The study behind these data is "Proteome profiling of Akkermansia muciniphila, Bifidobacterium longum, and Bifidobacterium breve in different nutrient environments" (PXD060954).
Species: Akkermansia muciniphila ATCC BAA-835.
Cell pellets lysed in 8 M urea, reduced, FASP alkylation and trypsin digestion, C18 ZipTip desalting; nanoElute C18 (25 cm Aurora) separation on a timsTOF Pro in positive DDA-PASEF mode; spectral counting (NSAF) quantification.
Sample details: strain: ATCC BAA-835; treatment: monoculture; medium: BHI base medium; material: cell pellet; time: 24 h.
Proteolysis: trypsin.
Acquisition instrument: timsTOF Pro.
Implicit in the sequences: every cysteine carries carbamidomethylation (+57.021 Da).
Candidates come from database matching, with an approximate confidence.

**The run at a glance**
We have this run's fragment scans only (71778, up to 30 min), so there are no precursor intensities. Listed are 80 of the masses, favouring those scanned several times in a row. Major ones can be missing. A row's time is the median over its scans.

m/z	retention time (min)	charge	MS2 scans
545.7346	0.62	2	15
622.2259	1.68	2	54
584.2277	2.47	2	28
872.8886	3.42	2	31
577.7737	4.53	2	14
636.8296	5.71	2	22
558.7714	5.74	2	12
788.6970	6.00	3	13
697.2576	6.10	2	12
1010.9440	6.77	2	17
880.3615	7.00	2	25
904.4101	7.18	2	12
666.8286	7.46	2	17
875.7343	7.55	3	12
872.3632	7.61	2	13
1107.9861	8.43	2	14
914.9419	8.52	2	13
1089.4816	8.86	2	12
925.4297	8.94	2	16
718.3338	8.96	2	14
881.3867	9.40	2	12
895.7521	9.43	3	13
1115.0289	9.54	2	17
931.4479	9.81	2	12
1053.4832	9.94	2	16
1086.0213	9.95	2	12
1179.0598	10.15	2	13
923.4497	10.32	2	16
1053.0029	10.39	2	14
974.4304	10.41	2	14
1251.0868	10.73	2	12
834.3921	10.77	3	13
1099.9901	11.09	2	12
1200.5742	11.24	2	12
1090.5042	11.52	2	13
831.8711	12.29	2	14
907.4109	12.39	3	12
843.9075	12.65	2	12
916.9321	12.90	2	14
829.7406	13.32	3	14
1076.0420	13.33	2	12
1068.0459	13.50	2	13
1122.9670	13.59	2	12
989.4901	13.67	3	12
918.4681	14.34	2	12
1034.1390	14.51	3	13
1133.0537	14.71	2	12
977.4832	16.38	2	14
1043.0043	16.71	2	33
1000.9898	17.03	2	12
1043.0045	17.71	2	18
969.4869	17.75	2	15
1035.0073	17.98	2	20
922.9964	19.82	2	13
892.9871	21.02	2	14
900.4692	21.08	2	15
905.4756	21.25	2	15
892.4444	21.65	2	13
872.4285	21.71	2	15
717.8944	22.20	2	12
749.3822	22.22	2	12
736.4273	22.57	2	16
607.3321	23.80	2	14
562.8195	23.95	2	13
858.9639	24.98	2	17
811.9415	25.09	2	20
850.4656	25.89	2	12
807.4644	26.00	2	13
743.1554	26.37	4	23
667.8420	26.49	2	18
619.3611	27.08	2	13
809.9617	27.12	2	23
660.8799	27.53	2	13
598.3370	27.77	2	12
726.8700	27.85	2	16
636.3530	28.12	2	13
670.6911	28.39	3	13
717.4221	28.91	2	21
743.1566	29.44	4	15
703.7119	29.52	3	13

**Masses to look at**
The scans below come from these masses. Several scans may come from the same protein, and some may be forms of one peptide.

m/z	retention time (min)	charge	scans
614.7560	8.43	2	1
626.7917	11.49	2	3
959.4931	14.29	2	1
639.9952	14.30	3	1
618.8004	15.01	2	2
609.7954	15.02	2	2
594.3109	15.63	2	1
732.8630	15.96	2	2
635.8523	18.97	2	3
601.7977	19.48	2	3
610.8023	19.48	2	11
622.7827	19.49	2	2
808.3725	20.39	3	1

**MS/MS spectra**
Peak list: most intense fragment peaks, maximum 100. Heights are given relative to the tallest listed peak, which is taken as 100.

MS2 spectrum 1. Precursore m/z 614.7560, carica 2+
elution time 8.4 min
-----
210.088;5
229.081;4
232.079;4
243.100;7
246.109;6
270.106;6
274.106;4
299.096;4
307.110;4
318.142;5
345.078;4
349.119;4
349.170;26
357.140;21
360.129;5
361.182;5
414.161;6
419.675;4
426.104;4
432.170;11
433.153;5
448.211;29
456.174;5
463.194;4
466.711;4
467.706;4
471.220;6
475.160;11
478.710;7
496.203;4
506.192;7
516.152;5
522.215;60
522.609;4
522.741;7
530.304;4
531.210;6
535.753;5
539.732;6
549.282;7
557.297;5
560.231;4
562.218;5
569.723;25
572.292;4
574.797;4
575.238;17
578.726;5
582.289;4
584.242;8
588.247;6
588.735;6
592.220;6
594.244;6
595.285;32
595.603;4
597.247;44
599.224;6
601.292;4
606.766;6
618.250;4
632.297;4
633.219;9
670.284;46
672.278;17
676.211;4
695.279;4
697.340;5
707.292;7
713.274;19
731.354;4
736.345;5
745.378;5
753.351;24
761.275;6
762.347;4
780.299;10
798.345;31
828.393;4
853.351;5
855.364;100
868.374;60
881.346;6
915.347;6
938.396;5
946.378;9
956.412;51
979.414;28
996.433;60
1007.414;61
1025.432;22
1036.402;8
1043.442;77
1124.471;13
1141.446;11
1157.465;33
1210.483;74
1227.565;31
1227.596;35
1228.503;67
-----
Top hit: none found

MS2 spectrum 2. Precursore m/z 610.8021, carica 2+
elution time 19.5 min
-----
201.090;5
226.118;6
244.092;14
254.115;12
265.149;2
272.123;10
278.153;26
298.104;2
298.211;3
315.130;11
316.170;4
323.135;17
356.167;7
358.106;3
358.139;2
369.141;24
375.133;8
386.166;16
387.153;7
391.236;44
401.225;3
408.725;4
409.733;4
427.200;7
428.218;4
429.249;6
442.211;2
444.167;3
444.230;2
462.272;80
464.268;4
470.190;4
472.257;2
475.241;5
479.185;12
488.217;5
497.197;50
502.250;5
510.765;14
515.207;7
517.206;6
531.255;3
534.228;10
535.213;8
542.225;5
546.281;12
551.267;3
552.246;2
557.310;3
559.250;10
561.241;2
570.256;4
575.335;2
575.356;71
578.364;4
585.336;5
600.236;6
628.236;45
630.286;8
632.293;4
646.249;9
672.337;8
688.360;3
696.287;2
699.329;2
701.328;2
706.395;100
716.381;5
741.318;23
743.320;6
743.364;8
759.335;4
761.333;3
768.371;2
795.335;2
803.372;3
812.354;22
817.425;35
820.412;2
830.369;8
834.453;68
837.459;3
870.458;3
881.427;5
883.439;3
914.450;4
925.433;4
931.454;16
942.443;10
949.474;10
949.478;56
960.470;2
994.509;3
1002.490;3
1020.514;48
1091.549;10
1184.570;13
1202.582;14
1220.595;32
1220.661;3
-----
Top hit: EAADQMLALMK [firm]
From: Mucin-associated surface protein (MASP) (Amuc_0866, B2UQG4)
Annotated peaks:
ion	m/z
y2	278.153
y3	391.236
y4	462.272
y5	575.356
y6	706.395
y7	834.453
y8	949.478
y8++	475.241
y9	1020.514
y9++	510.765
y10	1091.549
y10++	546.281
b2	201.090
b3	272.123
b4	387.153
b5	515.207
b6	646.249
b7	759.335
b8	830.369
y7-NH3	817.425
y9-NH3++	502.250
b3-H2O	254.115
b4-H2O	369.141
b5-H2O	497.197
b6-H2O	628.236
b7-H2O	741.318
b8-H2O	812.354
b9-H2O	925.433
prec	1220.595
internal DQ	244.092
internal LAL	298.211
internal ADQ	315.130
internal MLA	316.170
internal DQM	375.133
internal AADQ	386.166
internal MLAL	429.249
internal DQML	488.217

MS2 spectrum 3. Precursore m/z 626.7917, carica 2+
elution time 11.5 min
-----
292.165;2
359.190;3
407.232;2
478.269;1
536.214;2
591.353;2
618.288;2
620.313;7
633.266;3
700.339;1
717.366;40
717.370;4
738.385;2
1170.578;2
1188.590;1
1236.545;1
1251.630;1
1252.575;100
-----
Top hit: EAADQM[Oxidation]LALM[Oxidation]K [good]
From: Mucin-associated surface protein (MASP) (Amuc_0866, B2UQG4)
Annotated peaks:
ion	m/z
y3	407.232
y4	478.269
y5	591.353
y6	738.385
prec-NH3++	618.288

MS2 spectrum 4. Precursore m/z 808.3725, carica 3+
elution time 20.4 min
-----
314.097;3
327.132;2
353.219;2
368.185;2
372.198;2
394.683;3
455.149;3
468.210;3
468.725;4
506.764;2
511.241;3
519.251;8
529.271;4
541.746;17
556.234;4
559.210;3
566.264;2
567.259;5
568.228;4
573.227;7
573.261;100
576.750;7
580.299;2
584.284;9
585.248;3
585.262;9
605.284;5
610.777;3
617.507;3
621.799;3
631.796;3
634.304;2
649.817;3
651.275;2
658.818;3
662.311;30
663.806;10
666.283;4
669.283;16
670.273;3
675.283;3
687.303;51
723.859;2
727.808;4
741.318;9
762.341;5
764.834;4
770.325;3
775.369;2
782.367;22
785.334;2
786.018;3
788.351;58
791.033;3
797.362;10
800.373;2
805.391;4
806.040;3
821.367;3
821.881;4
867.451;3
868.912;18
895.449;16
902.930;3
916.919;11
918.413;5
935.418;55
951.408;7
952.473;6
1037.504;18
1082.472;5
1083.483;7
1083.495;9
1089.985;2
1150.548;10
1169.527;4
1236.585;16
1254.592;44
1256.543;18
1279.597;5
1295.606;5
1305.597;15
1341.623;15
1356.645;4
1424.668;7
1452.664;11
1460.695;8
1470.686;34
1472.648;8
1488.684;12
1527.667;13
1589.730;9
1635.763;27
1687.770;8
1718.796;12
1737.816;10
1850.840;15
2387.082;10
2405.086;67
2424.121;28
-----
Top hit: SDDHLTLLGSQSSFFTNPDDAR [firm]
From: NADPH-dependent 7-cyano-7-deazaguanine reductase (queF, B2UN89)
Annotated peaks:
ion	m/z
y5	573.261
y6	687.303
y7	788.351
y7++	394.683
y8	935.418
y8++	468.210
y9	1082.472
y9++	541.746
y10	1169.527
y10++	585.262
y11	1256.543
y14++	764.834
y15++	821.367
b4	455.149
b5	568.228
b6	669.283
b7	782.367
b8	895.449
b9	952.473
b11++	584.284
b12	1254.592
b13	1341.623
b14	1488.684
b15	1635.763
b16++	868.912
b17	1850.840
y5-NH3	556.234
y6-NH3	670.273
y10-NH3++	576.750
y13-NH3++	727.808
y16-NH3	1737.816
b6-H2O	651.275
b10-H2O++	511.241
b11-NH3	1150.548
b12-H2O	1236.585
b13-H2O++	662.311
b14-H2O	1470.686
b16-H2O	1718.796
b17-H2O++	916.919
a8	867.451
a14	1460.695

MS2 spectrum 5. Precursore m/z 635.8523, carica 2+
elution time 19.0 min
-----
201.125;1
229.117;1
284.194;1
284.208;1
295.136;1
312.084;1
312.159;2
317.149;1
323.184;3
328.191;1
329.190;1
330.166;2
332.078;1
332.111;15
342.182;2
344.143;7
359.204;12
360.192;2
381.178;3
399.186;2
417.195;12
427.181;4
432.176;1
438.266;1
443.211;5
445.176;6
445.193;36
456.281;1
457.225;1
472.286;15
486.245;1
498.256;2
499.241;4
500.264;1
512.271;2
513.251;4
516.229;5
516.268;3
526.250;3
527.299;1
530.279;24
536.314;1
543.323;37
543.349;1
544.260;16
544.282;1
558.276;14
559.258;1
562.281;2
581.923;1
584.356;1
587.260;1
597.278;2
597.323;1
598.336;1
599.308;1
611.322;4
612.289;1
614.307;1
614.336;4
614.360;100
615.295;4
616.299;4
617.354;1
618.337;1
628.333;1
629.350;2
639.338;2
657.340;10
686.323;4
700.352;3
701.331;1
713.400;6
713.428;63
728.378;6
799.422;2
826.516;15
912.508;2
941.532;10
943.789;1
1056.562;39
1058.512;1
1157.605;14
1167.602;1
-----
Top hit: ITDDLVAAISPR [firm]
From: NADPH-dependent 7-cyano-7-deazaguanine reductase (queF, B2UN89)
Annotated peaks:
ion	m/z
y3	359.204
y4	472.286
y5	543.323
y6	614.360
y7	713.428
y8	826.516
y9	941.532
y10	1056.562
y11	1157.605
b3	330.166
b4	445.193
b5	558.276
b6	657.340
b7	728.378
b8	799.422
b9	912.508
y3-NH3	342.182
b3-H2O	312.159
b4-H2O	427.181
b6-H2O	639.338
a4	417.195
a5	530.279
a6	629.350
internal DL	229.117
internal LVA	284.194
internal DDL	344.143
internal DDLV	443.211

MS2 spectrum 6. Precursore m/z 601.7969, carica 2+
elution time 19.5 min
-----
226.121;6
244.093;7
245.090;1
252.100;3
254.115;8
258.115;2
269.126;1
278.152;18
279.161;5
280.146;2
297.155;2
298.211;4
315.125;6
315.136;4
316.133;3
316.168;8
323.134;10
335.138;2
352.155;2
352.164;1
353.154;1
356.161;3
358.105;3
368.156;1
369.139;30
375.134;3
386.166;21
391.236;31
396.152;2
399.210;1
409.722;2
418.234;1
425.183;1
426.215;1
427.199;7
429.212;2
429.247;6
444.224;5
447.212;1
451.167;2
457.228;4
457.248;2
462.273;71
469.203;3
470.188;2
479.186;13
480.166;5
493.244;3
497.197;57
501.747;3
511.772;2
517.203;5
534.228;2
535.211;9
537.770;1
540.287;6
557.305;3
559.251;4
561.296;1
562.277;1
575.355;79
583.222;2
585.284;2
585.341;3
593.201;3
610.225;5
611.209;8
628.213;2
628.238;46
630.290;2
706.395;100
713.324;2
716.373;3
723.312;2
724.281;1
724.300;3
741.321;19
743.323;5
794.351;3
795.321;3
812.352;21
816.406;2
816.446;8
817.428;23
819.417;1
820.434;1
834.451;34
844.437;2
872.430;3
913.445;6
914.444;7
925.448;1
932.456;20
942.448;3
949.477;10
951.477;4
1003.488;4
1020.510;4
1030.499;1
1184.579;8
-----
Against scan 2, the neutral mass is about 18.01 Da lighter. Shared peaks include scan 2's y2, y3, y4, y5, y6, y7, y8 and y9. Moved by the same mass: scan 2's b3 to 254.115, b4 to 369.139, b5 to 497.197, b6 to 628.238, b7 to 741.321.
Top hit: [Glu->pyro-Glu]-EAADQMLALMK [fair]
From: Mucin-associated surface protein (MASP) (Amuc_0866, B2UQG4), if the peptide is right
Annotated peaks:
ion	m/z
y2	278.152
y3	391.236
y4	462.273
y5	575.355
y6	706.395
y7	834.451
y8	949.477
y9	1020.510
b3	254.115
b4	369.139
b5	497.197
b6	628.238
b7	741.321
b8	812.352
b9	925.448
y7-NH3	817.428
y8-NH3	932.456
y9-NH3	1003.488
y10-NH3++	537.770
b5-H2O	479.186
b5-NH3	480.166
b6-H2O	610.225
b6-NH3	611.209
b7-H2O	723.312
b7-NH3	724.300
b8-H2O	794.351
b8-NH3	795.321
a3	226.121
a5	469.203
a7	713.324
internal DQ	244.093
internal LAL	298.211
internal MLA	316.168
internal DQM	375.134
internal AADQ	386.166
internal QMLA	444.224

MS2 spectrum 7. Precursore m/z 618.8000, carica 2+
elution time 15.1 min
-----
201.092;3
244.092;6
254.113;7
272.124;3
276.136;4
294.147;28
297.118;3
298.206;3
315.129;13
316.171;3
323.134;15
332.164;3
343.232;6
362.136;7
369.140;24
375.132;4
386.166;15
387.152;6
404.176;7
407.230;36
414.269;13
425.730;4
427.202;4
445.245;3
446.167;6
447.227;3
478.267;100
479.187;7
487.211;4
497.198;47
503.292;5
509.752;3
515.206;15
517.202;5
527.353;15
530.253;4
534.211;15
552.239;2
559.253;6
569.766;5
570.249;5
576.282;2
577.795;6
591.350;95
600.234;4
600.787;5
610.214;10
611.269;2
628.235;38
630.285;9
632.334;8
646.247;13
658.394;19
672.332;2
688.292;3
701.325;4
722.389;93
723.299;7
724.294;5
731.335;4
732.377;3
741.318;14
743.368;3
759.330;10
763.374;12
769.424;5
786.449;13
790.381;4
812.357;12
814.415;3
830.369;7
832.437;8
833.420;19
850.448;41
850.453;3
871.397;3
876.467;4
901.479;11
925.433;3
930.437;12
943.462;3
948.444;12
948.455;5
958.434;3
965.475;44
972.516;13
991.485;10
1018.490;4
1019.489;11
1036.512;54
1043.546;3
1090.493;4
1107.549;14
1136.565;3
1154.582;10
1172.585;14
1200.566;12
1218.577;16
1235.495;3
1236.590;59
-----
Against scan 3, the neutral mass is about 15.98 Da lighter. The peaks in common include scan 3's y3, y4 and y5. Moved by the same mass: scan 3's y6 to 722.389.
Top hit: EAADQMLALM[Oxidation]K [firm]
From: Mucin-associated surface protein (MASP) (Amuc_0866, B2UQG4)
Annotated peaks:
ion	m/z
y2	294.147
y3	407.230
y4	478.267
y5	591.350
y6	722.389
y7	850.453
y7++	425.730
y8	965.475
y9	1036.512
y10	1107.549
b3	272.124
b4	387.152
b5	515.206
b6	646.247
b7	759.330
b8	830.369
b10	1090.493
y2-H2O	276.136
y3-CH4SO	343.232
y4-CH4SO	414.269
y5-CH4SO	527.353
y6-CH4SO	658.394
y7-CH4SO	786.449
y7-NH3	833.420
y8-CH4SO	901.479
y8-NH3	948.455
y9-CH4SO	972.516
y9-NH3	1019.489
y9-H2O++	509.752
y10-CH4SO	1043.546
b3-H2O	254.113
b4-H2O	369.140
b5-H2O	497.198
b6-H2O	628.235
b7-H2O	741.318
b8-H2O	812.357
b9-H2O	925.433
a5	487.211
a7	731.335
prec	1236.590
internal DQ	244.092
internal ADQ	315.129
internal ALM[Oxidation]	332.164
internal DQM	375.132
internal AADQ	386.166
internal LALM[Oxidation]	445.245
internal ADQM	446.167

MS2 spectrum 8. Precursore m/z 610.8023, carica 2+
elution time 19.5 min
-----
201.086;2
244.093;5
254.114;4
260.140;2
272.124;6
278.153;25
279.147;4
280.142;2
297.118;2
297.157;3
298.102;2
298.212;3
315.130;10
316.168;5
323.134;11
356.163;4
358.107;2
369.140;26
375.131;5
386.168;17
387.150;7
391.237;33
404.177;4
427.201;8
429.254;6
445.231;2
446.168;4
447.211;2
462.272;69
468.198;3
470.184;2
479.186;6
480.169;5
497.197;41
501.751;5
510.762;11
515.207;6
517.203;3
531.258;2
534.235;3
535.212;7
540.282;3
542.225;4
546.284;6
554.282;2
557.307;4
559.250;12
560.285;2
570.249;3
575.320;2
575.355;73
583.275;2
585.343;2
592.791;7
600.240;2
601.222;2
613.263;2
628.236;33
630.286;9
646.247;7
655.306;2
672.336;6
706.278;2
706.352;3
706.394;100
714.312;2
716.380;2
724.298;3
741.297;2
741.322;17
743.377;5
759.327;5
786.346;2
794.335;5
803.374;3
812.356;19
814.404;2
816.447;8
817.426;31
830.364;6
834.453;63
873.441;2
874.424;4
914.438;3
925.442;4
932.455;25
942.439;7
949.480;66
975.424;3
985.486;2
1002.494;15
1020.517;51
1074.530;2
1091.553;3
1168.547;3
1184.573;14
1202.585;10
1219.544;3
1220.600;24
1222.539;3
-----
The same precursor as scan 2 and at about the same time. The peaks in common include that scan's y5, y6, y7, y8, y9, y9++, y10 and y10++.
Top hit: EAADQMLALMK [firm]
From: Mucin-associated surface protein (MASP) (Amuc_0866, B2UQG4)
Annotated peaks:
ion	m/z
y2	278.153
y3	391.237
y4	462.272
y5	575.355
y6	706.394
y7	834.453
y8	949.480
y9	1020.517
y9++	510.762
y10	1091.553
y10++	546.284
b2	201.086
b3	272.124
b4	387.150
b5	515.207
b6	646.247
b7	759.327
b8	830.364
y2-H2O	260.140
y7-NH3	817.426
y8-NH3	932.455
y9-H2O	1002.494
y9-H2O++	501.751
y10-NH3	1074.530
b3-H2O	254.114
b4-H2O	369.140
b5-H2O	497.197
b6-H2O	628.236
b7-H2O	741.322
b8-H2O	812.356
b9-H2O	925.442
prec	1220.600
internal DQ	244.093
internal LAL	298.212
internal ADQ	315.130
internal MLA	316.168
internal DQM	375.131
internal AADQ	386.168
internal MLAL	429.254
internal ADQM	446.168

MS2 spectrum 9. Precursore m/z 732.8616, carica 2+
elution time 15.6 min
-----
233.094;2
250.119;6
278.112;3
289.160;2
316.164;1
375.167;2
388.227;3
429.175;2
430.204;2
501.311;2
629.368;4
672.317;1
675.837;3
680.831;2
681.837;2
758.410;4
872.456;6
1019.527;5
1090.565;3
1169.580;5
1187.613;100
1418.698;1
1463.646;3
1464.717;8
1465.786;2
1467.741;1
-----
Top hit: NYPAFNEQIVNR [firm]
From: NADPH-dependent 7-cyano-7-deazaguanine reductase (queF, B2UN89)
Annotated peaks:
ion	m/z
y2	289.160
y3	388.227
y4	501.311
y5	629.368
y6	758.410
y7	872.456
y8	1019.527
y9	1090.565
y10	1187.613
y11++	675.837
b2	278.112
b3	375.167
b4-NH3	429.175
a2	250.119
prec	1464.717
internal PAF	316.164
internal PAFN	430.204

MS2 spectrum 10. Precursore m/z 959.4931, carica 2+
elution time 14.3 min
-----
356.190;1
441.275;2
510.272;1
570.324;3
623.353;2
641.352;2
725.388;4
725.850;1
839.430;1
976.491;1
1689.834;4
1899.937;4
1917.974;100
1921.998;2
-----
Top hit: GGIQLTATAEHNPENRPL [good]
From: NADPH-dependent 7-cyano-7-deazaguanine reductase (queF, B2UN89)
Annotated peaks:
ion	m/z
y6	725.388
y7	839.430
y8	976.491
b4	356.190
b6	570.324
b7	641.352
b16	1689.834
b7-H2O	623.353
prec	1917.974

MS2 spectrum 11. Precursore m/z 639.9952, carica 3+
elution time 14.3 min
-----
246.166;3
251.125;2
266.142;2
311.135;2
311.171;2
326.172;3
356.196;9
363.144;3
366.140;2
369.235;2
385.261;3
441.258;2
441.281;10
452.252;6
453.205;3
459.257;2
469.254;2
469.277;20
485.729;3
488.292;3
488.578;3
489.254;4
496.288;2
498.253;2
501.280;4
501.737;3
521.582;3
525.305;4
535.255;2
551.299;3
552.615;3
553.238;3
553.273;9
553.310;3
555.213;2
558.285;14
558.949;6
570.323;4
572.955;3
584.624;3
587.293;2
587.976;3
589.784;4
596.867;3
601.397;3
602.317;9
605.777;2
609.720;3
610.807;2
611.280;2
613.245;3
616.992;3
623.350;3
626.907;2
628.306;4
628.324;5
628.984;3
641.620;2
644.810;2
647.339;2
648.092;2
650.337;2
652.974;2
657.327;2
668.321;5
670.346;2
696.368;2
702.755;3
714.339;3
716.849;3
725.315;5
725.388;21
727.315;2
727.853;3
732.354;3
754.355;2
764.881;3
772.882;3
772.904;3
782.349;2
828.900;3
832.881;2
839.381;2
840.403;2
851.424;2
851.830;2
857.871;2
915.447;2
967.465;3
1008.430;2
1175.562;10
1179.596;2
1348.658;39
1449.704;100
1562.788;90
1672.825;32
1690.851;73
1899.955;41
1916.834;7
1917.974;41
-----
The same neutral mass as scan 10, at another charge and at about the same time. Recurring here: scan 10's b4, b6 and y6.
Top hit: GGIQLTATAEHNPENRPL [good]
From: NADPH-dependent 7-cyano-7-deazaguanine reductase (queF, B2UN89)
Annotated peaks:
ion	m/z
y3	385.261
y6	725.388
y9++	553.273
y12	1348.658
y13	1449.704
y14	1562.788
y15	1690.851
b4	356.196
b5	469.277
b6	570.323
y13-NH3++	716.849
b5-NH3	452.252
b7-H2O	623.350
a5	441.281
prec	1917.974

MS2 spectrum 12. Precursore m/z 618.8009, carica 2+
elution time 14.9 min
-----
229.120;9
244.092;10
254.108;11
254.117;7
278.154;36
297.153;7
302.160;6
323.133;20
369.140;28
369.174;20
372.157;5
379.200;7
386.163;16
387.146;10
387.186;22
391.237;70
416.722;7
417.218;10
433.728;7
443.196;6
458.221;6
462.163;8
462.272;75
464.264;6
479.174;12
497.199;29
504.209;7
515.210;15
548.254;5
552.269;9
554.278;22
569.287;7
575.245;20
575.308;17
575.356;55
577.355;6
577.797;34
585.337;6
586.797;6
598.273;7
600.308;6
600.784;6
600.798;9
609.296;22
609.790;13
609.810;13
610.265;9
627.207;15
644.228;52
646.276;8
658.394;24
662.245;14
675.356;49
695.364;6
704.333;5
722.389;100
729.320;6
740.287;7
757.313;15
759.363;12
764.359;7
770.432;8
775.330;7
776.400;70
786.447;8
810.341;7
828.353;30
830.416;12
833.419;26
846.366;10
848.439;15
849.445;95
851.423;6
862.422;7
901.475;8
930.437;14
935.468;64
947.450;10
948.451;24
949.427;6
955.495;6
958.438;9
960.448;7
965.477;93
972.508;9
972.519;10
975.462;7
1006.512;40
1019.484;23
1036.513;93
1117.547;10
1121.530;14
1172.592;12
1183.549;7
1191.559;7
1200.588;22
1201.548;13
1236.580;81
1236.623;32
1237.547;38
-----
The same precursor as scan 7 and at about the same time. A modification may sit on another residue here, which would move the fragments between the two sites. Shared peaks include that scan's b4, b5, y6, y8 and y9.
Top hit: EAADQM[Oxidation]LALMK [firm]
From: Mucin-associated surface protein (MASP) (Amuc_0866, B2UQG4)
Annotated peaks:
ion	m/z
y2	278.154
y3	391.237
y4	462.272
y5	575.356
y6	722.389
y8	965.477
y9	1036.513
y10++	554.278
b4	387.146
b5	515.210
b6	662.245
b7	775.330
b8	846.366
y6-CH4SO	658.394
y7-CH4SO	786.447
y7-NH3	833.419
y7-NH3++	417.218
y8-CH4SO	901.475
y8-NH3	948.451
y9-CH4SO	972.519
y9-NH3	1019.484
b3-H2O	254.117
b4-H2O	369.140
b5-H2O	497.199
b6-H2O	644.228
b7-H2O	757.313
b8-H2O	828.353
prec-CH4SO++	586.797
prec-H2O++	609.790
internal DQ	244.092
internal AADQ	386.163
internal ADQM[Oxidation]	462.163
internal DQM[Oxidation]L	504.209
Probable co-eluting peptide: LDASATTNWVR (2+), giving b2 229.120, b4 387.186, b5 458.221, y5 675.356, y6 776.400

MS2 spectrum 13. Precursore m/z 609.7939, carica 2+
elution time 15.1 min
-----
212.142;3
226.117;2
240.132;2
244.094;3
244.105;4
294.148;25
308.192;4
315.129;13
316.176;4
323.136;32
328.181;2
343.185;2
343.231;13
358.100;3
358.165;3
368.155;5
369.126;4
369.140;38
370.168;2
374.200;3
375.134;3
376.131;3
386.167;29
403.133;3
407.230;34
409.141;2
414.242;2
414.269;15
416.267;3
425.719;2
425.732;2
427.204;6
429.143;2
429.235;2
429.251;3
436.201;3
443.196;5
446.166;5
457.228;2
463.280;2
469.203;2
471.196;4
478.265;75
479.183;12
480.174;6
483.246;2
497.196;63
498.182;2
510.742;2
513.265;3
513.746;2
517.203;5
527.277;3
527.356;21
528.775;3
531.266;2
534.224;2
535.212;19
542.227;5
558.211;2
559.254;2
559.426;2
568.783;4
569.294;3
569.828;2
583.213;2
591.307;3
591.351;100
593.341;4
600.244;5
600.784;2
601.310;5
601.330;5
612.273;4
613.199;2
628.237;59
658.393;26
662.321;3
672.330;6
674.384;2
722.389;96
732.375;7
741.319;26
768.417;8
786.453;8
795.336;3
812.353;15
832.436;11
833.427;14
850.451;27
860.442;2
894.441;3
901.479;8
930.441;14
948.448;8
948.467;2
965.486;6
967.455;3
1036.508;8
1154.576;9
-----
Against scan 7, this peptide measures about 18.01 Da lighter. The peaks in common include that scan's y3, y4, y5, y6, y7, y7++, y8 and y9. Shifted by that mass: scan 7's b4 to 369.140, b5 to 497.196, b6 to 628.237, b7 to 741.319, b8 to 812.353.
Top hit: [Glu->pyro-Glu]-EAADQMLALM[Oxidation]K [fair]
From: Mucin-associated surface protein (MASP) (Amuc_0866, B2UQG4), if the peptide is right
Annotated peaks:
ion	m/z
y2	294.148
y3	407.230
y4	478.265
y5	591.351
y6	722.389
y7	850.451
y7++	425.732
y8	965.486
y8++	483.246
y9	1036.508
b4	369.140
b5	497.196
b6	628.237
b7	741.319
b8	812.353
y3-CH4SO	343.231
y4-CH4SO	414.269
y5-CH4SO	527.356
y6-CH4SO	658.393
y7-CH4SO	786.453
y7-NH3	833.427
y8-CH4SO	901.479
y8-NH3	948.448
b5-H2O	479.183
b5-NH3	480.174
b8-NH3	795.336
a3	226.117
a5	469.203
a6	600.244
prec-H2O++	600.784
internal ADQ	315.129
internal DQM	375.134
internal AADQ	386.167
internal MLAL	429.251
internal ADQM	446.166

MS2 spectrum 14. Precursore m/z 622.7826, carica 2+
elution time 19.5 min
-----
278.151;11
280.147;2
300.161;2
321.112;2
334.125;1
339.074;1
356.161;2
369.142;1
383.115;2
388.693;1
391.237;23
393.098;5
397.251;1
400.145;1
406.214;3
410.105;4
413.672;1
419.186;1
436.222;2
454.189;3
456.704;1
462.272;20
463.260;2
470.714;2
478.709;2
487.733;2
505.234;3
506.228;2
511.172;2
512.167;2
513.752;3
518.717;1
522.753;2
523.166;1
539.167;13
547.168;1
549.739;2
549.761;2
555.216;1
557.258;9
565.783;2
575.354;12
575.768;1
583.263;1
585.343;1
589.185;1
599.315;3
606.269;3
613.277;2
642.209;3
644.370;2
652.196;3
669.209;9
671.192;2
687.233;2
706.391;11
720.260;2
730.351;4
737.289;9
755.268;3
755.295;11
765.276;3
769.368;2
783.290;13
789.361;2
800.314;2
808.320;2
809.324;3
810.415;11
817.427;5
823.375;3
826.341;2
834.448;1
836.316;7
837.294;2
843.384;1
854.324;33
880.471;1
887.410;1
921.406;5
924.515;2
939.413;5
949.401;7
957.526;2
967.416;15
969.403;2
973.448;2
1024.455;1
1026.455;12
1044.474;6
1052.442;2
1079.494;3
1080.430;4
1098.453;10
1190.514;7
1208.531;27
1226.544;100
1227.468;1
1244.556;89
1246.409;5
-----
Against scan 8, this peptide measures about 23.96 Da heavier. Shared peaks include that scan's y2, y3, y4, y5, y6 and y7. Moved by the same mass: that scan's b5 to 539.167, b7 to 783.290, b8 to 854.324, y8 to 973.448, y9 to 1044.474.
Top hit: EAADQMLALMK, carrying an aluminium ion in place of three protons (+23.958 Da) at an undetermined site [good]
From: Mucin-associated surface protein (MASP) (Amuc_0866, B2UQG4)
Annotated peaks:
ion	m/z
y2	278.151
y3	391.237
y4	462.272
y5	575.354
y6	706.391
y7	834.448
y8	973.448
y9	1044.474
y9++	522.753
b5	539.167
b7	783.290
b8	854.324
b9	967.416
b10	1098.453
y7-NH3	817.427
y8-NH3++	478.709
y9-H2O	1026.455
y10-NH3++	549.739
b4-H2O	393.098
b6-H2O	652.196
b7-H2O	765.276
b8-H2O	836.316
b8-NH3	837.294
b9-H2O	949.401
b10-H2O	1080.430
a5	511.172
a7	755.295
a9	939.413
prec	1244.556

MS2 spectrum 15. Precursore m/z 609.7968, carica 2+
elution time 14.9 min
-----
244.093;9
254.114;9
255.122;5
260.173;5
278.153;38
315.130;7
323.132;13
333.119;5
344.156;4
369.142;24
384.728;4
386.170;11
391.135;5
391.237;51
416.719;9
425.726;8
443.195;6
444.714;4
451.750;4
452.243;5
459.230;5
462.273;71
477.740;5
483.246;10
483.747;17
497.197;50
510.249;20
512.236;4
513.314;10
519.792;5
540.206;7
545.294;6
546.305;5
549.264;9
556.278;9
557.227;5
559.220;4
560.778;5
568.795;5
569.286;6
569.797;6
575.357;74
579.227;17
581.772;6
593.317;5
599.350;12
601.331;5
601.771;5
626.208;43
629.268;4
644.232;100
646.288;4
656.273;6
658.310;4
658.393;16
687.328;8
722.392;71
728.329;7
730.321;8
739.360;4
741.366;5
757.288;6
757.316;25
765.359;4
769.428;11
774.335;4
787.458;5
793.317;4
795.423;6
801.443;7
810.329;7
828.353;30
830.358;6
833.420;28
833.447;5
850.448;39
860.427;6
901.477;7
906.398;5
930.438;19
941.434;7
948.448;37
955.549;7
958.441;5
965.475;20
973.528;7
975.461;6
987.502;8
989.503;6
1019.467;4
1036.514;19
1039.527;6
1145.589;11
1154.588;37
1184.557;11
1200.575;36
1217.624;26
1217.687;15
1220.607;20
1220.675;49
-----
Compared with scan 7, this peptide measures about 18.01 Da lighter. Shared peaks include scan 7's y6, y7, y7++, y8 and y9. Shifted by that mass: scan 7's b3 to 254.114, b4 to 369.142, b5 to 497.197.
Top hit: [Glu->pyro-Glu]-EAADQM[Oxidation]LALMK [fair]
From: Mucin-associated surface protein (MASP) (Amuc_0866, B2UQG4), if the peptide is right
Annotated peaks:
ion	m/z
y2	278.153
y3	391.237
y4	462.273
y5	575.357
y6	722.392
y7	850.448
y7++	425.726
y8	965.475
y8++	483.246
y9	1036.514
b3	254.114
b4	369.142
b5	497.197
b6	644.232
b7	757.316
b8	828.353
b9	941.434
y6-CH4SO	658.393
y7-NH3	833.420
y8-CH4SO	901.477
y8-NH3	948.448
y9-NH3++	510.249
internal DQ	244.093
internal ADQ	315.130

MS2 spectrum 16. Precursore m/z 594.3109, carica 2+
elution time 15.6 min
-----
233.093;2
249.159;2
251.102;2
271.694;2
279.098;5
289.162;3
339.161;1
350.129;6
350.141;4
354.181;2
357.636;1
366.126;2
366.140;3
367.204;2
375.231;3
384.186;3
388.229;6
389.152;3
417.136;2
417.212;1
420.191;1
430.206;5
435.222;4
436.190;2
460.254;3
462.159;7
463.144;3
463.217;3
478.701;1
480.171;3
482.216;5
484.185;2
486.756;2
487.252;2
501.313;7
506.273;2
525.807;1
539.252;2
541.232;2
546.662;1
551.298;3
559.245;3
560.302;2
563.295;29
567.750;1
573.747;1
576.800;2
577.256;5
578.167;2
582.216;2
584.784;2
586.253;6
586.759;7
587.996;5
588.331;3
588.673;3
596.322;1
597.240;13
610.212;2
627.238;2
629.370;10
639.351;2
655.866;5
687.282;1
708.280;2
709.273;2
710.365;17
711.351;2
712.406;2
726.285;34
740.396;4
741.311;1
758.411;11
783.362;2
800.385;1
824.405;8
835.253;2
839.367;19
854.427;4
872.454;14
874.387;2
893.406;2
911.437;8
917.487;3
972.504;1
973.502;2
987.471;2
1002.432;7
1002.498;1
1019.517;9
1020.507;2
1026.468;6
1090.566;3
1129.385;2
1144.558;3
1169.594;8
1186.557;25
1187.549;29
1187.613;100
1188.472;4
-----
Against scan 9, this peptide measures about 277.10 Da lighter. Recurring here: that scan's y2, y3, y4, y5, y6, y7, y8 and y9.
Top hit: PAFNEQIVNR [good]
From: NADPH-dependent 7-cyano-7-deazaguanine reductase (queF, B2UN89)
Annotated peaks:
ion	m/z
y2	289.162
y3	388.229
y4	501.313
y5	629.370
y6	758.411
y7	872.454
y8	1019.517
y9	1090.566
b4	430.206
b5	559.245
b7	800.385
y6-H2O	740.396
y7-H2O	854.427
y8-NH3	1002.498
b5-H2O	541.232
b7-NH3	783.362
prec	1187.613

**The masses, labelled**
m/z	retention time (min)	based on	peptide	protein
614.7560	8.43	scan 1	unknown	-
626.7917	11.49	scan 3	EAADQM[Oxidation]LALM[Oxidation]K	Mucin-associated surface protein (MASP) (B2UQG4)
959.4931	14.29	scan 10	GGIQLTATAEHNPENRPL	queF
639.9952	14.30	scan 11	GGIQLTATAEHNPENRPL	queF
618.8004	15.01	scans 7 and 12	EAADQMLALM[Oxidation]K	Mucin-associated surface protein (MASP) (B2UQG4)
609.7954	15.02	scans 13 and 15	[Glu->pyro-Glu]-EAADQMLALM[Oxidation]K (uncertain)	Mucin-associated surface protein (MASP) (B2UQG4), if the peptide is right
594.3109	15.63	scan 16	PAFNEQIVNR	queF
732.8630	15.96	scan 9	NYPAFNEQIVNR	queF
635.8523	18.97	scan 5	ITDDLVAAISPR	queF
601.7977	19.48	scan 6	[Glu->pyro-Glu]-EAADQMLALMK (uncertain)	Mucin-associated surface protein (MASP) (B2UQG4), if the peptide is right
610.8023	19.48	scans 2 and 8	EAADQMLALMK	Mucin-associated surface protein (MASP) (B2UQG4)
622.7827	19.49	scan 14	EAADQMLALMK plus an aluminium ion in place of three protons (+23.958 Da), site not determined	Mucin-associated surface protein (MASP) (B2UQG4)
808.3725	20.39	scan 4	SDDHLTLLGSQSSFFTNPDDAR	queF

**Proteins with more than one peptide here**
- Scans 4, 5, 9, 10, 11 and 16: 5 peptides of NADPH-dependent 7-cyano-7-deazaguanine reductase (queF, B2UN89). These scans cover residues 2-23, 84-107 and 119-136 of its 136 residues.